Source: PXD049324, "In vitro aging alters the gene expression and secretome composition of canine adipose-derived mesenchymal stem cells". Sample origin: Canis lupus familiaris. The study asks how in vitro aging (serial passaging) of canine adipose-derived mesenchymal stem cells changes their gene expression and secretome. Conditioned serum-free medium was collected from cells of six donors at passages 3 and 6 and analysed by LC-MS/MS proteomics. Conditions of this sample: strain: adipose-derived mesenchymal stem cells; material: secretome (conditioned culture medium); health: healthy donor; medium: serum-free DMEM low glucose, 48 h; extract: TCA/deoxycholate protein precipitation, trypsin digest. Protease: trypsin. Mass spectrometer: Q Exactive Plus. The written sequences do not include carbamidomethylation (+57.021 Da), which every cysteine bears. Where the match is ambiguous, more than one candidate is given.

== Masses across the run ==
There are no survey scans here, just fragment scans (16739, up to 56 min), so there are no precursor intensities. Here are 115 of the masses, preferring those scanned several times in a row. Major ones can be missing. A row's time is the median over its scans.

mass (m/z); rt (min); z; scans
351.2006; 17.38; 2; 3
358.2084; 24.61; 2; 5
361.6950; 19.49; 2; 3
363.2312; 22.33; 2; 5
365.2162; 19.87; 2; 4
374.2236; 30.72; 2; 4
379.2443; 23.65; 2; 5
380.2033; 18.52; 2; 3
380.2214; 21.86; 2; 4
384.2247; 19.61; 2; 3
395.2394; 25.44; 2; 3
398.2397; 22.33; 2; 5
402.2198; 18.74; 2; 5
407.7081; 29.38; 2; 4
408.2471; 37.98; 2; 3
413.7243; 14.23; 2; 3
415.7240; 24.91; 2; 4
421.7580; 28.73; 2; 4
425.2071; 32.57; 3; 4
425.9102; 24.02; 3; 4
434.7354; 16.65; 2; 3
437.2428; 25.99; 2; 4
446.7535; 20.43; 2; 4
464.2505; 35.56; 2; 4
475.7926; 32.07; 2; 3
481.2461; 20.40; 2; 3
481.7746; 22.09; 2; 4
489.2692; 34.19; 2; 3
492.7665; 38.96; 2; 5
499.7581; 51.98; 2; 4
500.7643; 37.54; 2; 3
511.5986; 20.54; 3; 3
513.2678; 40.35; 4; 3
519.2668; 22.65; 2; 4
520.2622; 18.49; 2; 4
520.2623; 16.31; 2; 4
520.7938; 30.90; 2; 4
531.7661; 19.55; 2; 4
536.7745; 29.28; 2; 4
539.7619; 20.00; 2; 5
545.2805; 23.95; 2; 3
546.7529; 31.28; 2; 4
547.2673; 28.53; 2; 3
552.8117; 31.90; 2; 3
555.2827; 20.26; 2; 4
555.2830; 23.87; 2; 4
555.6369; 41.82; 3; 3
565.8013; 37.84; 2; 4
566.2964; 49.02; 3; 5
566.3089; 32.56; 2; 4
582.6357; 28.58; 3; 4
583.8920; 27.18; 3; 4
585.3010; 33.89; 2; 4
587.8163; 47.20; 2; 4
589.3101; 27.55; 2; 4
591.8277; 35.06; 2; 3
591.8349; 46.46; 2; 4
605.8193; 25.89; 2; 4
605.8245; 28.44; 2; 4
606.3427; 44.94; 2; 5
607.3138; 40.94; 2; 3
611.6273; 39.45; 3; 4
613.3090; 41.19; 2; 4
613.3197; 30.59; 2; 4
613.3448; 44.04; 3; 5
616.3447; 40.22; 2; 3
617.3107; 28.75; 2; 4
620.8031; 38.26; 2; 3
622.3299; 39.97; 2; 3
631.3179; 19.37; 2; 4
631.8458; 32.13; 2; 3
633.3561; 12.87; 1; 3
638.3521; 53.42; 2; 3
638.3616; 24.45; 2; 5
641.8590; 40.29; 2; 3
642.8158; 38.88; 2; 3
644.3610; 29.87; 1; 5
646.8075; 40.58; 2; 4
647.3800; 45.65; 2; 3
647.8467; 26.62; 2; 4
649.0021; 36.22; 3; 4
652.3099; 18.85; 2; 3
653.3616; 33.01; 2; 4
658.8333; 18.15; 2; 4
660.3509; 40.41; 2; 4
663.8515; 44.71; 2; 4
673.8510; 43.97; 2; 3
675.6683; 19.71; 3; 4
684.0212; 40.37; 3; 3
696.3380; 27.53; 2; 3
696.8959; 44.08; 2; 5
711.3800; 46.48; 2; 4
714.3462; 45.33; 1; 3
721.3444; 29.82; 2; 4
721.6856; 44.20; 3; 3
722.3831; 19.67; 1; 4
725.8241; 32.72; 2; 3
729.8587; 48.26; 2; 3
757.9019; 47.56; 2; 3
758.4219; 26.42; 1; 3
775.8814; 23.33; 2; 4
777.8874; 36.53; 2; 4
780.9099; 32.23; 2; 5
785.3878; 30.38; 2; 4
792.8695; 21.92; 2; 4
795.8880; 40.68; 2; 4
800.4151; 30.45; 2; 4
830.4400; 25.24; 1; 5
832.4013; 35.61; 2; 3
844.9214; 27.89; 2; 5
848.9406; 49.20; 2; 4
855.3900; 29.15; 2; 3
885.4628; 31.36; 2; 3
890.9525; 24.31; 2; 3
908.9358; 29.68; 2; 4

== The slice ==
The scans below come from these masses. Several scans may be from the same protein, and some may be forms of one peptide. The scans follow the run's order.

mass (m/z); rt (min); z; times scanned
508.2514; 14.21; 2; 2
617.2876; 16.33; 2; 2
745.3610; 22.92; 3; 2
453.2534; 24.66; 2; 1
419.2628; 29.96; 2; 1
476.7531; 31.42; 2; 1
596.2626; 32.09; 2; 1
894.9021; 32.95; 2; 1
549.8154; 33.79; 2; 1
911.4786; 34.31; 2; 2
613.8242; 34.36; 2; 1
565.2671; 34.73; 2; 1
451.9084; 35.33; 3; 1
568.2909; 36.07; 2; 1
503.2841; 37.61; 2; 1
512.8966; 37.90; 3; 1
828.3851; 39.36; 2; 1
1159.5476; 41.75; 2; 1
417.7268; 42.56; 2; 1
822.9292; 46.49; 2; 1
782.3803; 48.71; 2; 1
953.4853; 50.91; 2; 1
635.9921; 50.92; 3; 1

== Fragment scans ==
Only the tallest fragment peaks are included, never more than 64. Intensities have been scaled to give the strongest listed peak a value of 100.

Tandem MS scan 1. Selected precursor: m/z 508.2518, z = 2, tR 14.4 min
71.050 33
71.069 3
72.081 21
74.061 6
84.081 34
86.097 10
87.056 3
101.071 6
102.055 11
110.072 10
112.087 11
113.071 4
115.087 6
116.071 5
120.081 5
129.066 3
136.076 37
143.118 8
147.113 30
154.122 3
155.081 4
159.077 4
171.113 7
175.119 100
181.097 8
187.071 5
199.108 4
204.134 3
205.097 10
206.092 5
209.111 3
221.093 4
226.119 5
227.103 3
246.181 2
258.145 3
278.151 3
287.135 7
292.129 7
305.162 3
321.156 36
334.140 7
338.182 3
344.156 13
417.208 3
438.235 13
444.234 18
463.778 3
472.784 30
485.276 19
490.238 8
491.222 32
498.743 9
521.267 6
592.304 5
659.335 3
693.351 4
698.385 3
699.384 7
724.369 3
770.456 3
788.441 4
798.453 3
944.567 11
Labelled peaks: none made
ID: unknown

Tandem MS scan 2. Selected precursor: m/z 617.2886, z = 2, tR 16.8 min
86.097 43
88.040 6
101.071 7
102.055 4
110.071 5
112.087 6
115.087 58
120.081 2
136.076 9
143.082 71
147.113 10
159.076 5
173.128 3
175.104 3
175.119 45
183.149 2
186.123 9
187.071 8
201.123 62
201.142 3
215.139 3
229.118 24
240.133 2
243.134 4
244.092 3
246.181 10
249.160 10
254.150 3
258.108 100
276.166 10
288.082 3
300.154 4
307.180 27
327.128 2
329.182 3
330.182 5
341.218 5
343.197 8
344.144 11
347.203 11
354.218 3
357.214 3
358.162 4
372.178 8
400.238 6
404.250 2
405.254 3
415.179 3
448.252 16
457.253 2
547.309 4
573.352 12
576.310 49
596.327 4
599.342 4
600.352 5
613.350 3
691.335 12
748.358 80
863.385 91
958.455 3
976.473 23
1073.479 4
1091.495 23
Labelled peaks: 86.097: imm L/I; 88.040: imm D; 101.071: imm Q; 112.087: imm R-NH3; 115.087: a2+; 143.082: b2+; 159.076: internal-AD-CO; 175.119: y1+; 187.071: internal-AD; 201.123: internal-DL-CO; 229.118: internal-DL; 244.092: internal-DQ; 258.108: b3+; 276.166: y2+; 288.082: internal-DGD; 300.154: internal-ADL; 344.144: internal-DLD; 347.203: y3+; 415.179: internal-ADLD; 448.252: y4+; 576.310: y5+; 691.335: y6+; 748.358: y7+; 863.385: y8+; 958.455: y9-H2O+; 976.473: y9+; 1073.479: y10-H2O+; 1091.495: y10+
ID: AADLDGDQTATR (99%)

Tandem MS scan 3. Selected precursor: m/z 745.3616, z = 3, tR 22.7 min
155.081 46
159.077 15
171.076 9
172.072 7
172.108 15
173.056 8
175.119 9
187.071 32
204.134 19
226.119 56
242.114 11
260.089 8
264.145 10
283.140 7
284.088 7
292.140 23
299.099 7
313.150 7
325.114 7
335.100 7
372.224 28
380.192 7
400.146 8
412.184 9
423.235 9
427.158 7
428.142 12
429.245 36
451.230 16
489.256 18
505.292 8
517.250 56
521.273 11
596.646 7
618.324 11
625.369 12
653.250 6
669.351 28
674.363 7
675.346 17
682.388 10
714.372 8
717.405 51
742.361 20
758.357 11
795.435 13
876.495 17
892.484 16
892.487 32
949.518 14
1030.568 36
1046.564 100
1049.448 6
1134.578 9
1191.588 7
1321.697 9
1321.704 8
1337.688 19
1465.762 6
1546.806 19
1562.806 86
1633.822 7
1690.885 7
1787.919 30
Labelled peaks: none made
ID: unassigned

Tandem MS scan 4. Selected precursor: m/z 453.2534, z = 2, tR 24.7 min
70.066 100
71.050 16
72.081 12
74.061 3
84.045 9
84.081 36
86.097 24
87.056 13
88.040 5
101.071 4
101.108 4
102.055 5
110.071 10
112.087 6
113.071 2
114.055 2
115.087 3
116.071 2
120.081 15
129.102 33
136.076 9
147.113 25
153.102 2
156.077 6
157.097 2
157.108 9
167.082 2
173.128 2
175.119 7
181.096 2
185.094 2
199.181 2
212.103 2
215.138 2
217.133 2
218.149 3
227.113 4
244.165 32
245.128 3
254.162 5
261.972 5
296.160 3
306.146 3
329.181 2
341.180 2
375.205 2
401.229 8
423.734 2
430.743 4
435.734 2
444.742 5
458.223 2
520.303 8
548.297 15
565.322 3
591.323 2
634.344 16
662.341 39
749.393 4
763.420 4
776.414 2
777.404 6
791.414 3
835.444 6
Labelled peaks: 70.066: imm P; 84.081: imm K-NH3; 87.056: imm N; 101.108: imm K; 112.087: imm R-NH3; 120.081: imm F; 129.102: y1-H2O+; 147.113: y1+; 212.103: internal-NP; 217.133: internal-PF-CO; 244.165: y2+; 245.128: internal-PF; 254.162: b2+; 341.180: y3-NH3+; 375.205: y6++; 401.229: b3+; 444.742: parent-NH3++; 520.303: a4+; 548.297: b4+; 634.344: a5+; 662.341: b5+; 749.393: y6+
ID: RPFFNPK (99%)

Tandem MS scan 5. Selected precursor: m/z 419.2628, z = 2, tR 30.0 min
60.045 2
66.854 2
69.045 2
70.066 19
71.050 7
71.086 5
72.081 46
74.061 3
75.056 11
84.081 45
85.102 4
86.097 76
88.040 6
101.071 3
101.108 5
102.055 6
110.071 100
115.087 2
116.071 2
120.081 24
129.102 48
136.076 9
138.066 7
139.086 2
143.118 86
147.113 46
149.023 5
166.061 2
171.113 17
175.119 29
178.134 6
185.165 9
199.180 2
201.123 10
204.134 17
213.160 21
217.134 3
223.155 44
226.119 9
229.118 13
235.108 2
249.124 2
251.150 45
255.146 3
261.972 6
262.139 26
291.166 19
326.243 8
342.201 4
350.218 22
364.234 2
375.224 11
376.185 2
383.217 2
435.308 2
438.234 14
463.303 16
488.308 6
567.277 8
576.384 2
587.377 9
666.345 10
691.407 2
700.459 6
Labelled peaks: 72.081: imm V; 84.081: imm K-NH3; 86.097: imm L/I; 88.040: imm D; 101.108: imm K; 110.071: imm H; 129.102: y1-H2O+; 147.113: y1+; 185.165: internal-LV-CO; 201.123: internal-LD-CO; 213.160: internal-LV; 223.155: a2+; 229.118: internal-LD; 251.150: b2+; 262.139: y2+; 326.243: internal-LVL; 342.201: internal-LLD; 350.218: b3+; 375.224: y3+; 435.308: a4+; 463.303: b4+; 488.308: y4+; 576.384: b5+; 587.377: y5+; 691.407: b6+; 700.459: y6+
ID: HLVLLDK (99%)

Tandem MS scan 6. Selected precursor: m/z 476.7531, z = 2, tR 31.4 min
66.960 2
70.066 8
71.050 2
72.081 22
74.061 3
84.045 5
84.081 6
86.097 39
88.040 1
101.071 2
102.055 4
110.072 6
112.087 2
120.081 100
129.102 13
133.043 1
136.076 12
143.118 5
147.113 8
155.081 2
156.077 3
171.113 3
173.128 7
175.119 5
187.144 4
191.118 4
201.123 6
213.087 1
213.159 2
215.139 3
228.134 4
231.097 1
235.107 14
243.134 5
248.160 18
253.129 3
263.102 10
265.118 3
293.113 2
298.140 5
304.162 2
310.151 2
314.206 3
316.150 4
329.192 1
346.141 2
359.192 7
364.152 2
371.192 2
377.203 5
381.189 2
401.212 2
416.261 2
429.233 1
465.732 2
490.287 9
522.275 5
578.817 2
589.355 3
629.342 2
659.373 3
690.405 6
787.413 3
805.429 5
Labelled peaks: 72.081: imm V; 74.061: imm T; 84.045: imm E-H2O; 84.081: imm K-NH3; 86.097: imm L/I; 88.040: imm D; 102.055: imm E; 120.081: imm F; 129.102: y1-H2O+; 147.113: y1+; 173.128: internal-TV-CO; 201.123: internal-TV; 213.087: internal-ET-H2O; 213.159: internal-VL; 215.139: internal-LE-CO; 231.097: internal-ET; 235.107: a2+; 243.134: internal-LE; 248.160: y2+; 263.102: b2+; 298.140: internal-DTV-H2O; 314.206: internal-TVL; 316.150: internal-DTV; 346.141: b3-H2O+; 359.192: y3-H2O+; 364.152: b3+; 377.203: y3+; 429.233: internal-DTVL; 490.287: y4+; 589.355: y5+; 690.405: y6+; 787.413: y7-H2O+; 805.429: y7+
ID: FDTVLETK (99%)

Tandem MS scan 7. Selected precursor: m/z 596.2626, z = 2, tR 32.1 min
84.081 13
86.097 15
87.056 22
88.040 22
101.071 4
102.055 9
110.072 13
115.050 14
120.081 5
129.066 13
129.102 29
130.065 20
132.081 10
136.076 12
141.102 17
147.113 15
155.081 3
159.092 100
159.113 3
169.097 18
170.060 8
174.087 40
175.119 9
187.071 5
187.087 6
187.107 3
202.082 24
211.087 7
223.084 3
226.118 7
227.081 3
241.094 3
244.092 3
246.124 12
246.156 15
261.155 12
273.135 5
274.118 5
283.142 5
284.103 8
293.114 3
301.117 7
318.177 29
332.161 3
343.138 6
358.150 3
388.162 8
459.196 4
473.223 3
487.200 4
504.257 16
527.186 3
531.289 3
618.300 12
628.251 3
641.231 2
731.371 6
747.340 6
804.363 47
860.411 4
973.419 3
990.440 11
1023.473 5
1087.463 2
Labelled peaks: 84.081: imm K-NH3; 87.056: a1+; 102.055: imm E; 129.102: y1-H2O+; 147.113: y1+; 159.092: imm W; 174.087: a2+; 187.071: internal-GE; 202.082: b2+; 244.092: internal-EN; 246.124: internal-SW-CO; 261.155: y2+; 274.118: internal-SW; 301.117: internal-GEN; 318.177: y3+; 358.150: internal-NWG; 388.162: b3+; 504.257: y4+; 618.300: y5+; 747.340: y6+; 804.363: y7+; 973.419: y8-NH3+; 990.440: y8+
ID: NSWGENWGNK (99%)

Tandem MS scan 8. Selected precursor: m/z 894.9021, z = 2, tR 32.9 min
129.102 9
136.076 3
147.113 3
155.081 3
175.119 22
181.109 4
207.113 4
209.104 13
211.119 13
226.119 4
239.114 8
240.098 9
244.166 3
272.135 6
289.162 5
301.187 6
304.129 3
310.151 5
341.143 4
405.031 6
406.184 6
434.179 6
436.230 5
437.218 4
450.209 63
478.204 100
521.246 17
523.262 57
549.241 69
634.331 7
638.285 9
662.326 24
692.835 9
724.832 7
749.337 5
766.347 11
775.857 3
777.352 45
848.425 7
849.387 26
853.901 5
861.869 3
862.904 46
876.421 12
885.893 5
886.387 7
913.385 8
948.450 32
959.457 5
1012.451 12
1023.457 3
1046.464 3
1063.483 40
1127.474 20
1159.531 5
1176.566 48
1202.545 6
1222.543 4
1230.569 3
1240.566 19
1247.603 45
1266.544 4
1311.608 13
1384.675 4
Labelled peaks: 175.119: y1+; 181.109: internal-HA-CO; 209.104: internal-HA; 211.119: internal-TH-CO; 239.114: internal-TH; 240.098: b2+; 272.135: y2-NH3+; 289.162: y2+; 310.151: internal-THA; 341.143: b3+; 436.230: y3+; 450.209: a4+; 478.204: b4+; 521.246: a5+; 523.262: y4+; 549.241: b5+; 634.331: a6+; 638.285: y5+; 662.326: b6+; 692.835: y12-CH4SO++; 724.832: y12++; 766.347: y6+; 777.352: b7+; 848.425: a8+; 849.387: y7-CH4SO+; 862.904: parent-CH4SO++; 876.421: b8+; 885.893: parent-H2O++; 886.387: parent-NH3++; 913.385: y7+; 948.450: y8-CH4SO+; 959.457: b9-CH4SO+; 1012.451: y8+; 1023.457: b9+; 1063.483: y9-CH4SO+; 1127.474: y9+; 1176.566: y10-CH4SO+; 1202.545: b11-CH4SO+; 1222.543: y10-H2O+; 1240.566: y10+; 1247.603: y11-CH4SO+; 1266.544: b11+; 1311.608: y11+
ID: (-17.03)-QQTHALDVM(+15.99)QDSFNR (99%)

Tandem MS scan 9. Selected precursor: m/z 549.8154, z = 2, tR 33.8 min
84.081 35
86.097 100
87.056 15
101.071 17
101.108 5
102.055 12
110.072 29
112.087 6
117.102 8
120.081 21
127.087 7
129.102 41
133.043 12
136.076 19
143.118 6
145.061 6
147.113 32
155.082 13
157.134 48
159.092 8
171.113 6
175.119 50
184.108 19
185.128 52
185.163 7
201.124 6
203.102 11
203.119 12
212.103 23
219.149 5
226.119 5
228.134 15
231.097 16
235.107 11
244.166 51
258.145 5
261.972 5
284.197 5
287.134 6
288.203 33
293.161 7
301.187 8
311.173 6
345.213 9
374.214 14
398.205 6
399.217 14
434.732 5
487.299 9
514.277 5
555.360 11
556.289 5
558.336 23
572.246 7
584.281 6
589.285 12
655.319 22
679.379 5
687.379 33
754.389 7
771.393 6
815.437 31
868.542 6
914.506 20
Labelled peaks: 86.097: imm L/I; 101.071: imm Q; 102.055: imm E; 112.087: imm R-NH3; 157.134: a2+; 175.119: y1+; 185.128: b2+; 284.197: b3+; 374.214: y3+; 399.217: y7-H2O++; 487.299: y4+; 558.336: y5+; 687.379: y6+; 815.437: y7+; 914.506: y8+
ID: ALVQEALAQR (99%)

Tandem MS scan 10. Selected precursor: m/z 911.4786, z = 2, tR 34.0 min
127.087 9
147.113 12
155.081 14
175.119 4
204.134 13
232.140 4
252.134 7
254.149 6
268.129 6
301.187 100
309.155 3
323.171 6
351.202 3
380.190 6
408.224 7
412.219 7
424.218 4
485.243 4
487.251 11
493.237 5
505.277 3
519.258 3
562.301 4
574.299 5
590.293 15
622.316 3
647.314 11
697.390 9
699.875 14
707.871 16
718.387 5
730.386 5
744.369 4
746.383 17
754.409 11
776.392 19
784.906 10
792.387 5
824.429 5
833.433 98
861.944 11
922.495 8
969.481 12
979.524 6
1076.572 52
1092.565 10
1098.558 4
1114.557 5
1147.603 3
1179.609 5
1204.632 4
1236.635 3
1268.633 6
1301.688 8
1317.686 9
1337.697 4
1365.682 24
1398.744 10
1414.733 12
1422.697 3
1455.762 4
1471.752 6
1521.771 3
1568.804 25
Labelled peaks: none made
ID: no peptide assigned

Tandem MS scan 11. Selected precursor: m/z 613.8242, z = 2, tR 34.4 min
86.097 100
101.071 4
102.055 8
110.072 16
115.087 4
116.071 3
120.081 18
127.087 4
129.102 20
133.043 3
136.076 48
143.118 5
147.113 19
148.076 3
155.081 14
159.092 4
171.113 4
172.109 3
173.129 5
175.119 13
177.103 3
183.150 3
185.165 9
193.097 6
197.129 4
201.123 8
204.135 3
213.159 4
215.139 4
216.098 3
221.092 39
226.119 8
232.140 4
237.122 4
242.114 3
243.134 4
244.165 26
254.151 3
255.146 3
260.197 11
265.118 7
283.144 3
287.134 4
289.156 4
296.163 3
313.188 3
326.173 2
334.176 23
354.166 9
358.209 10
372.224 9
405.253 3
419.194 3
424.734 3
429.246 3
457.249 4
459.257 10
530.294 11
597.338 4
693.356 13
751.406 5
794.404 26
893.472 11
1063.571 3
Labelled peaks: 86.097: imm L/I; 129.102: y1-H2O+; 136.076: imm Y; 143.118: internal-GL-CO; 147.113: y1+; 171.113: internal-GL; 173.129: internal-VT-CO; 185.165: internal-LV-CO; 193.097: a2+; 201.123: internal-VT; 213.159: internal-LV; 216.098: internal-TN; 221.092: b2+; 237.122: internal-TY-CO; 244.165: y2+; 265.118: internal-TY; 287.134: internal-ATN; 334.176: b3+; 358.209: y3+; 459.257: y4+; 530.294: y5+; 693.356: y6+; 794.404: y7+; 893.472: y8+; 1063.571: y10+
ID: YGLVTYATNPK (99%)

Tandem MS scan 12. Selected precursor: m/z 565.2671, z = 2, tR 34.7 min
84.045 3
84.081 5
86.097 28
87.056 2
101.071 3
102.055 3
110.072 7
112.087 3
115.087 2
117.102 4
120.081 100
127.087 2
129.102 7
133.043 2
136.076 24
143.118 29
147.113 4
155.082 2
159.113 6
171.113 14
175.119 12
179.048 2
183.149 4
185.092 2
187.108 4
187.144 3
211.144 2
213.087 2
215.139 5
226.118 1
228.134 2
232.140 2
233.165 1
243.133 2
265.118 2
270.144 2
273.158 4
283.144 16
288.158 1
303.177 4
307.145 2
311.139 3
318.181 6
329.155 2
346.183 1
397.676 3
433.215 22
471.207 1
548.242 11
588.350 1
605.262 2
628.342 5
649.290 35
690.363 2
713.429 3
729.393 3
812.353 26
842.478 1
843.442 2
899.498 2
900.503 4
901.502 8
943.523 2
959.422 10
Labelled peaks: 86.097: imm L/I; 87.056: imm N; 112.087: imm R-NH3; 120.081: imm F; 136.076: imm Y; 143.118: a2+; 171.113: b2+; 175.119: y1+; 232.140: y2+; 265.118: internal-YT; 283.144: internal-FY-CO; 311.139: internal-FY; 318.181: b3+; 329.155: y3-NH3+; 346.183: y3+; 397.676: y7-H2O++; 433.215: y4+; 471.207: y8-H2O++; 548.242: y5+; 649.290: y6+; 812.353: y7+; 959.422: y8+
ID: GLFYTDSNGR (99%)

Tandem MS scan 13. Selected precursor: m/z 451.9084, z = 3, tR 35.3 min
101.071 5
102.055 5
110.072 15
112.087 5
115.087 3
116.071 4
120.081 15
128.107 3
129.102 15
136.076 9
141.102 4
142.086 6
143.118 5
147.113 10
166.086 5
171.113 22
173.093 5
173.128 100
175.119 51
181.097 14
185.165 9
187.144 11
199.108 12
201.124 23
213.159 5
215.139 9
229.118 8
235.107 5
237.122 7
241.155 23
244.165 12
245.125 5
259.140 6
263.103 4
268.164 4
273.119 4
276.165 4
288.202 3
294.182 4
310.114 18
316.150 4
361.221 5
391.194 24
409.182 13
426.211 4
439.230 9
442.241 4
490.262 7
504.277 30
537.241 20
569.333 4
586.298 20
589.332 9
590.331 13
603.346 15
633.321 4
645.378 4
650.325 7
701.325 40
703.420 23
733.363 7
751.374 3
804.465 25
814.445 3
Labelled peaks: 101.071: imm Q; 110.072: imm H; 112.087: imm R-NH3; 175.119: y1+; 273.119: y2-NH3+; 310.114: b3+; 391.194: y3+; 409.182: b4+; 504.277: y4+; 537.241: b5+; 603.346: y5+; 650.325: b6+; 733.363: b7-H2O+; 751.374: b7+
ID: DGHVQLTVLTDR (99%)

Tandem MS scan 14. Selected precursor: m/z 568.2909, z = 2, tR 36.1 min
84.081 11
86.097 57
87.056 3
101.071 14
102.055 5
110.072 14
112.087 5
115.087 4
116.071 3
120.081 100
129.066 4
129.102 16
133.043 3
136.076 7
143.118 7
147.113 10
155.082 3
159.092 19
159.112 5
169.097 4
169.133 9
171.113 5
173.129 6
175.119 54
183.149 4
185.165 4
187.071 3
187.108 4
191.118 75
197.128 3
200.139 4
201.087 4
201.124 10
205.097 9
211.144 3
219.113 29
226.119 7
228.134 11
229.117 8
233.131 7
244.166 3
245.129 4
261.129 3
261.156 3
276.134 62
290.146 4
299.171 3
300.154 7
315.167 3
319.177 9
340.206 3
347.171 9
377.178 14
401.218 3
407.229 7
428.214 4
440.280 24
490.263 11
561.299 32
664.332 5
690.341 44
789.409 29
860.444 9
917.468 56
Labelled peaks: none made
ID: none found

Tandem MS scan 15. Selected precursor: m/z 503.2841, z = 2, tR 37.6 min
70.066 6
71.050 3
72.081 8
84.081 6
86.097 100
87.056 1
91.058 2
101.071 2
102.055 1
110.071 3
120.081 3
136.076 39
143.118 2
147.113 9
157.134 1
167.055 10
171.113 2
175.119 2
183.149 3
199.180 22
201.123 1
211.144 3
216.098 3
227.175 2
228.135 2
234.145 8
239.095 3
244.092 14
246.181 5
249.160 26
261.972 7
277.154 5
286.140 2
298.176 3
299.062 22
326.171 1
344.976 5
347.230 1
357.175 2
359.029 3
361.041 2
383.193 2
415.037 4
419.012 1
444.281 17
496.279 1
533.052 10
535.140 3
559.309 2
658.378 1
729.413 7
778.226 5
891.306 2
Labelled peaks: 70.066: imm P; 72.081: imm V; 84.081: imm K-NH3; 86.097: imm L/I; 136.076: imm Y; 143.118: internal-AV-CO; 147.113: y1+; 171.113: internal-AV; 183.149: internal-PL-CO; 201.123: internal-LS; 211.144: internal-PL; 234.145: y2+; 249.160: a2+; 277.154: b2+; 286.140: internal-AVD; 298.176: internal-PLS; 326.171: internal-DPL; 347.230: y3+; 383.193: internal-AVDP; 444.281: y4+; 559.309: y5+; 658.378: y6+; 729.413: y7+
ID: YIAVDPLSK (99%)

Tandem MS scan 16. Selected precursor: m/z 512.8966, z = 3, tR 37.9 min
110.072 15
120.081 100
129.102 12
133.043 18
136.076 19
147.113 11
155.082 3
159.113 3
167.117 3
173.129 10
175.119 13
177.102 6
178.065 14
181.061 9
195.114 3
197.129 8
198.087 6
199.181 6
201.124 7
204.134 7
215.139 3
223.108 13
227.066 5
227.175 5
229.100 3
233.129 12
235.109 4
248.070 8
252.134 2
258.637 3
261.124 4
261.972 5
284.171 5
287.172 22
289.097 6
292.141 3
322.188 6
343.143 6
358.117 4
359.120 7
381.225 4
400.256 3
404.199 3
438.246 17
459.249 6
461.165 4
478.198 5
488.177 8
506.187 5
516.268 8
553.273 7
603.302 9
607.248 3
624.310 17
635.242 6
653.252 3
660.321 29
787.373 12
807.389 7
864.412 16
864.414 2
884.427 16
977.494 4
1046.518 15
Labelled peaks: 110.072: imm H; 120.081: imm F; 129.102: y1-H2O+; 136.076: imm Y; 147.113: y1+; 155.082: internal-GP; 227.066: b2-NH3+; 233.129: internal-PY-CO; 235.109: internal-YA; 261.124: internal-PY; 284.171: y2+; 292.141: internal-GPH; 359.120: b3+; 381.225: y3+; 438.246: y4+; 488.177: b4-H2O+; 506.187: b4+; 553.273: y5+; 624.310: y6+; 635.242: b5-H2O+; 653.252: b5+; 787.373: y7+; 884.427: y8+
ID: QDDFFPYADGPHK (99%)

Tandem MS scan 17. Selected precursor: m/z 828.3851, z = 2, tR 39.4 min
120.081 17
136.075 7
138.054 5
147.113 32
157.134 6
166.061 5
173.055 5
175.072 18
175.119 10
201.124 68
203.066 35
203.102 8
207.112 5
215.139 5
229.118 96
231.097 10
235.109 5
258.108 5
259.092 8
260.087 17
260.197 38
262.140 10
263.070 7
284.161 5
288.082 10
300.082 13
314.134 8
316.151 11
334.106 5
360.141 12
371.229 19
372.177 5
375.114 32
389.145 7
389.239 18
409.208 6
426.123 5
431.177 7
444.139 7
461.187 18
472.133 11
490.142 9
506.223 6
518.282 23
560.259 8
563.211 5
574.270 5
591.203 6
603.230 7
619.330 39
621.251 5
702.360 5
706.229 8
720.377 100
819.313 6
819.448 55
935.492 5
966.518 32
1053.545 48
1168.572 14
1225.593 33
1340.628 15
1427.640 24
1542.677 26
Labelled peaks: 120.081: imm F; 147.113: y1+; 173.055: internal-DG; 175.072: internal-DS-CO; 201.124: a2+; 203.066: internal-DS; 203.102: internal-TT; 207.112: internal-SF-CO; 229.118: b2+; 231.097: internal-TE; 235.109: internal-SF; 259.092: internal-EE; 260.087: internal-SDG; 260.197: y2+; 288.082: internal-DGD; 316.151: b3+; 360.141: internal-TEE; 371.229: y3-H2O+; 372.177: internal-EEL; 375.114: internal-DSDG; 389.239: y3+; 431.177: b4+; 461.187: internal-TTEE; 518.282: y4+; 603.230: b6+; 619.330: y5+; 702.360: y6-H2O+; 720.377: y6+; 819.313: b8-H2O+; 819.448: y7+; 966.518: y8+; 1053.545: y9+; 1168.572: y10+; 1225.593: y11+; 1340.628: y12+; 1542.677: y14+
ID: IDSDGDSFVTTEELK (99%)

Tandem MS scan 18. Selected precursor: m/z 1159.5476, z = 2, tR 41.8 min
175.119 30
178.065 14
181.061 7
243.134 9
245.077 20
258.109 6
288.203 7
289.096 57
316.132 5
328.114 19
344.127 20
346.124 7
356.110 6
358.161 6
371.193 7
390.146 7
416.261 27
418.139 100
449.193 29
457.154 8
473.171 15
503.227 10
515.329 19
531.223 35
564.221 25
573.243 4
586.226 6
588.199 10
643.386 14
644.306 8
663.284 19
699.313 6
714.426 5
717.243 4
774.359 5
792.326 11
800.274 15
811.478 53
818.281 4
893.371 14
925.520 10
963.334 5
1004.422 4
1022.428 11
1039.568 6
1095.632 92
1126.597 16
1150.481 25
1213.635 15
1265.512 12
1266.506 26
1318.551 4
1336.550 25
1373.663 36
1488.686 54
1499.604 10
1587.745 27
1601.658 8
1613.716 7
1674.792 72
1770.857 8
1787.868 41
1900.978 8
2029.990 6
Labelled peaks: 175.119: y1+; 243.134: internal-EI; 258.109: internal-QE; 288.203: y2+; 289.096: b2+; 371.193: internal-QEI; 390.146: a3+; 416.261: y3+; 418.139: b3+; 503.227: a4+; 515.329: y4+; 531.223: b4+; 643.386: y5+; 644.306: b5+; 714.426: y6+; 811.478: y7+; 925.520: y8+; 1039.568: y9+; 1126.597: y10+; 1213.635: y11+; 1373.663: y12+; 1488.686: y13+; 1587.745: y14+; 1674.792: y15+; 1770.857: y16-NH3+; 1787.868: y16+; 2029.990: y18+
ID: CQEILSVDCSSNNPAQVQLR (99%)

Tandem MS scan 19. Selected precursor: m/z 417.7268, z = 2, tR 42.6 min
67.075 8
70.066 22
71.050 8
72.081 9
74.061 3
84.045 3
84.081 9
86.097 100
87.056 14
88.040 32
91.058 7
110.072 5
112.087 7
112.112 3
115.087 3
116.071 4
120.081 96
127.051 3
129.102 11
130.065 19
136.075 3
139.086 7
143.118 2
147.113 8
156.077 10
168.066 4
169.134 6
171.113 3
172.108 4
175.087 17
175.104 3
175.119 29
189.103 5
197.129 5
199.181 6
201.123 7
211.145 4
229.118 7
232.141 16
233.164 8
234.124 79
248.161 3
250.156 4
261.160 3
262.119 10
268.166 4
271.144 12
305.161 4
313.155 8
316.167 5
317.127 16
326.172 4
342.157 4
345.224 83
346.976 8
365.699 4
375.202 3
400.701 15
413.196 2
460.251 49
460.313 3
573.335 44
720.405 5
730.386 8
Labelled peaks: 86.097: imm L/I; 87.056: a1+; 88.040: imm D; 112.087: imm R-NH3; 120.081: imm F; 143.118: internal-IG-CO; 171.113: internal-IG; 175.119: y1+; 201.123: internal-LD-CO; 229.118: internal-LD; 232.141: y2+; 233.164: internal-FL-CO; 234.124: a2+; 261.160: internal-FL; 262.119: b2+; 345.224: y3+; 375.202: b3+; 460.251: y4+; 573.335: y5+; 720.405: y6+
ID: NFLDIGR (99%)

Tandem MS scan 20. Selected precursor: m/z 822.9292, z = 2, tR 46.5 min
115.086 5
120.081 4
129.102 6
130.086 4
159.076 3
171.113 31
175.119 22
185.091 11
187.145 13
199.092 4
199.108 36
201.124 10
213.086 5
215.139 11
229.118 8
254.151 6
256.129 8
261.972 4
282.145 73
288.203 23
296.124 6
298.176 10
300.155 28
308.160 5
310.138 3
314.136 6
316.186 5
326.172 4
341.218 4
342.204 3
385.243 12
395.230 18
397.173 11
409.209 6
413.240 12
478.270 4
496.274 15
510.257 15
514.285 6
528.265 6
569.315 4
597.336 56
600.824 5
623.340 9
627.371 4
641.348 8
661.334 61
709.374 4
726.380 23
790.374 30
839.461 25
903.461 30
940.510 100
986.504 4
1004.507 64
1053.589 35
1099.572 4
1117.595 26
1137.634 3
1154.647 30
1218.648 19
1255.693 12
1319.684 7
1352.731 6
Labelled peaks: 175.119: y1+; 201.124: a2+; 229.118: b2+; 282.145: internal-PTT-H2O; 288.203: y2+; 296.124: internal-DPT-H2O; 298.176: a3+; 300.155: internal-PTT; 308.160: b3-H2O+; 314.136: internal-DPT; 316.186: internal-TTI; 326.172: b3+; 409.209: b4-H2O+; 413.240: internal-PTTI; 510.257: b5-H2O+; 514.285: internal-PTTIT; 528.265: b5+; 597.336: y5-CH4SO+; 600.824: y10-H2O++; 623.340: b6-H2O+; 627.371: internal-PTTITL; 641.348: b6+; 661.334: y5+; 726.380: y6-CH4SO+; 790.374: y6+; 839.461: y7-CH4SO+; 903.461: y7+; 940.510: y8-CH4SO+; 986.504: y8-H2O+; 1004.507: y8+; 1053.589: y9-CH4SO+; 1099.572: y9-H2O+; 1117.595: y9+; 1154.647: y10-CH4SO+; 1218.648: y10+; 1255.693: y11-CH4SO+; 1319.684: y11+
ID: LDPTTITLEPM(+15.99)EIR (99%)

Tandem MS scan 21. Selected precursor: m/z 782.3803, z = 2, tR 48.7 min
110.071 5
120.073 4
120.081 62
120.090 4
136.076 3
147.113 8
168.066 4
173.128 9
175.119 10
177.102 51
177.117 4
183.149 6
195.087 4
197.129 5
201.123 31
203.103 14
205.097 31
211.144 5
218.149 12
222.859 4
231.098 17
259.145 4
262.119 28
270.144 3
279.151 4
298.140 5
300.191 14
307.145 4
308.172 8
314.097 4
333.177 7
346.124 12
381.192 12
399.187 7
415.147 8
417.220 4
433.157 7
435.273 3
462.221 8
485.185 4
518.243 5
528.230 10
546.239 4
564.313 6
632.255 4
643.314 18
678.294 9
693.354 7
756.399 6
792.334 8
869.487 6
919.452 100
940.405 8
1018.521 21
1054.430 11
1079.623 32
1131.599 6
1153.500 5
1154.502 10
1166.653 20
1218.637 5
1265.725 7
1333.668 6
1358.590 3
Labelled peaks: 120.081: imm F; 175.119: y1+; 203.103: a2+; 231.098: b2+; 300.191: internal-SLV; 346.124: b3+; 415.147: b4-H2O+; 433.157: b4+; 435.273: y3+; 485.185: internal-PEEE; 518.243: a5+; 528.230: b5-H2O+; 546.239: b5+; 564.313: y4+; 632.255: internal-PEEEF; 693.354: y5+; 919.452: y7+; 1018.521: y8+; 1131.599: y9+; 1218.637: y10+; 1333.668: y11+
ID: TEDSLVPEEEFLR (99%)
Probable second peptide in the scan: GFGFVDFNSEEDAK, charge 2, m/z 781.34; its peaks: 147.113: y1+; 205.097: b2+; 218.149: y2+; 262.119: b3+; 333.177: y3+; 462.221: y4+; 678.294: y6+; 792.334: y7+; 1054.430: y9+; 1153.500: y10+

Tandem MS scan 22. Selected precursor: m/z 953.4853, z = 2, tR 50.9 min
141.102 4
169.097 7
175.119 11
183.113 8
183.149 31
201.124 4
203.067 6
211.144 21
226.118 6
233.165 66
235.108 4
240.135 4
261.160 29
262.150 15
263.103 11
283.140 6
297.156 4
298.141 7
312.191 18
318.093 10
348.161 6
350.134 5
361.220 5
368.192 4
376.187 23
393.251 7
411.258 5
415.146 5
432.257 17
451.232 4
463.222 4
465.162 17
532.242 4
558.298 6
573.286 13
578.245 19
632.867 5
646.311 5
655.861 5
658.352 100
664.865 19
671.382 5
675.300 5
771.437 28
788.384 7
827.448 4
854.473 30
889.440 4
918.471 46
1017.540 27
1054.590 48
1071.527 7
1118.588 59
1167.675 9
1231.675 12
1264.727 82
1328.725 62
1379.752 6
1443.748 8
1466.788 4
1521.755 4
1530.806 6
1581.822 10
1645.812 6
Labelled peaks: 175.119: y1+; 183.113: internal-TV-H2O; 183.149: internal-PI-CO; 201.124: internal-TV; 203.067: internal-DS; 211.144: internal-PI; 233.165: a2+; 235.108: internal-FD-CO; 261.160: b2+; 262.150: y2+; 263.103: internal-FD; 298.141: internal-PEA; 312.191: internal-PIT; 318.093: internal-DSD; 348.161: internal-TVM(+15.99); 350.134: internal-FDS; 361.220: y3+; 376.187: b3+; 411.258: internal-PITV; 415.146: internal-DSDP; 432.257: y4+; 463.222: b4+; 465.162: internal-FDSD; 558.298: internal-PITVM(+15.99); 578.245: b5+; 632.867: y12-CH4SO++; 655.861: y12-H2O++; 658.352: y6+; 664.865: y12++; 671.382: internal-PITVM(+15.99)I; 675.300: b6+; 771.437: y7+; 788.384: b7+; 854.473: y8-CH4SO+; 918.471: y8+; 1017.540: y9+; 1054.590: y10-CH4SO+; 1118.588: y10+; 1167.675: y11-CH4SO+; 1231.675: y11+; 1264.727: y12-CH4SO+; 1328.725: y12+; 1379.752: y13-CH4SO+; 1443.748: y13+; 1466.788: y14-CH4SO+; 1581.822: y15-CH4SO+; 1645.812: y15+
ID: LFDSDPITVM(+15.99)IPEAVSR (99%)

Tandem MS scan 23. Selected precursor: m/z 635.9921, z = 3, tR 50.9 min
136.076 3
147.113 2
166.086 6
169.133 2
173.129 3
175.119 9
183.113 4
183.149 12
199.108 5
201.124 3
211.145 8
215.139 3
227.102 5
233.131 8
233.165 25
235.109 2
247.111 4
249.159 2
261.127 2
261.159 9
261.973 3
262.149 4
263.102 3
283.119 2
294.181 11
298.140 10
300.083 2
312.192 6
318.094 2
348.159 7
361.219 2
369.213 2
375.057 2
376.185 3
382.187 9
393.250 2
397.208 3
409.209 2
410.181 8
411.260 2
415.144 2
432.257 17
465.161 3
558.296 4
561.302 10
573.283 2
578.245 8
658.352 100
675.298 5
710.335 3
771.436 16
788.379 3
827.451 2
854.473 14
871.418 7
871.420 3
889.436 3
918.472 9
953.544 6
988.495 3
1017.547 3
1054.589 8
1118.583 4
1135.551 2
The same neutral mass as scan 22, at another charge and at about the same time. Shared peaks include that scan's y2+, y3+, y4+, y6+, y7+, y8+, y9+ and y10+.
Labelled peaks: 173.129: internal-TV-CO; 175.119: y1+; 183.113: internal-TV-H2O; 183.149: internal-PI-CO; 199.108: internal-PE-CO; 201.124: internal-TV; 211.145: internal-PI; 215.139: internal-IT; 227.102: internal-PE; 233.131: internal-M(+15.99)I-CO; 233.165: a2+; 235.109: internal-FD-CO; 247.111: internal-VM(+15.99); 261.127: internal-M(+15.99)I; 261.159: b2+; 262.149: y2+; 263.102: internal-FD; 294.181: internal-PIT-H2O; 298.140: internal-PEA; 300.083: internal-DSD-H2O; 312.192: internal-PIT; 318.094: internal-DSD; 348.159: internal-TVM(+15.99); 361.219: y3+; 376.185: b3+; 397.208: internal-PEAV; 411.260: internal-PITV; 415.144: internal-DSDP; 432.257: y4+; 465.161: internal-FDSD; 558.296: internal-PITVM(+15.99); 561.302: y5+; 578.245: b5+; 658.352: y6+; 675.298: b6+; 771.436: y7+; 788.379: b7+; 854.473: y8-CH4SO+; 871.420: b8-H2O+; 889.436: b8+; 918.472: y8+; 953.544: y9-CH4SO+; 988.495: b9+; 1017.547: y9+; 1054.589: y10-CH4SO+; 1118.583: y10+; 1135.551: b10+
ID: LFDSDPITVM(+15.99)IPEAVSR (99%)

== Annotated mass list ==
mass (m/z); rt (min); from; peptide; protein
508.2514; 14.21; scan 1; unknown; -
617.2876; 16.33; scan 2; AADLDGDQTATR; RCN1
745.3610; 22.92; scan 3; unknown; -
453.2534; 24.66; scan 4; RPFFNPK; CLU
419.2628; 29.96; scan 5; HLVLLDK; MAN2B1
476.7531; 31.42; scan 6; FDTVLETK; MAN2B1
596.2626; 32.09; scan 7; NSWGENWGNK; CTSK
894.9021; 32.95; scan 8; (-17.03)-QQTHALDVM(+15.99)QDSFNR; CLU
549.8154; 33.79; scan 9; ALVQEALAQR; MYG1
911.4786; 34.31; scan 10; unknown; -
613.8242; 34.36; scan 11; YGLVTYATNPK; CFB
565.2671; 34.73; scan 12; GLFYTDSNGR; MAN2B1
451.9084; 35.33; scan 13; DGHVQLTVLTDR; MAN2B1
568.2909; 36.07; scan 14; unknown; -
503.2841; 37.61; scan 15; YIAVDPLSK; TNFAIP6
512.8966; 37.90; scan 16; QDDFFPYADGPHK; MAN2B1
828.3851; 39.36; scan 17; IDSDGDSFVTTEELK; RCN1
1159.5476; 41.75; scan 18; CQEILSVDCSSNNPAQVQLR; CLU
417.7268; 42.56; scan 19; NFLDIGR; CFB
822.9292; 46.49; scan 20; LDPTTITLEPM(+15.99)EIR; MAN2B1
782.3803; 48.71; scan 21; TEDSLVPEEEFLR; SF3A1
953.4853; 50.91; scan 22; LFDSDPITVM(+15.99)IPEAVSR; CLU
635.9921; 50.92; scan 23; LFDSDPITVM(+15.99)IPEAVSR; CLU

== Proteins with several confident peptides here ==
- Scans 2 and 17: 2 peptides of Reticulocalbin-1 (RCN1, A0A8P0NN30). These scans cover residues 158-172 and 244-255 of its 398 residues.
- Scans 4, 8, 18, 22 and 23: 4 peptides of Clusterin (CLU, P25473). These scans cover residues 168-182, 215-221, 301-320 and 405-421 of its 445 residues.
- Scans 5, 6, 12, 13, 16 and 20: 6 peptides of Alpha-mannosidase (MAN2B1, A0A8C0TQU3). These scans cover residues 376-388, 731-748, 784-795, 840-846 and 982-995 of its 1007 residues.
- Scans 11 and 19: 2 peptides of Complement factor B (CFB, A0A8C0RS56). These scans cover residues 339-349 and 437-443 of its 797 residues.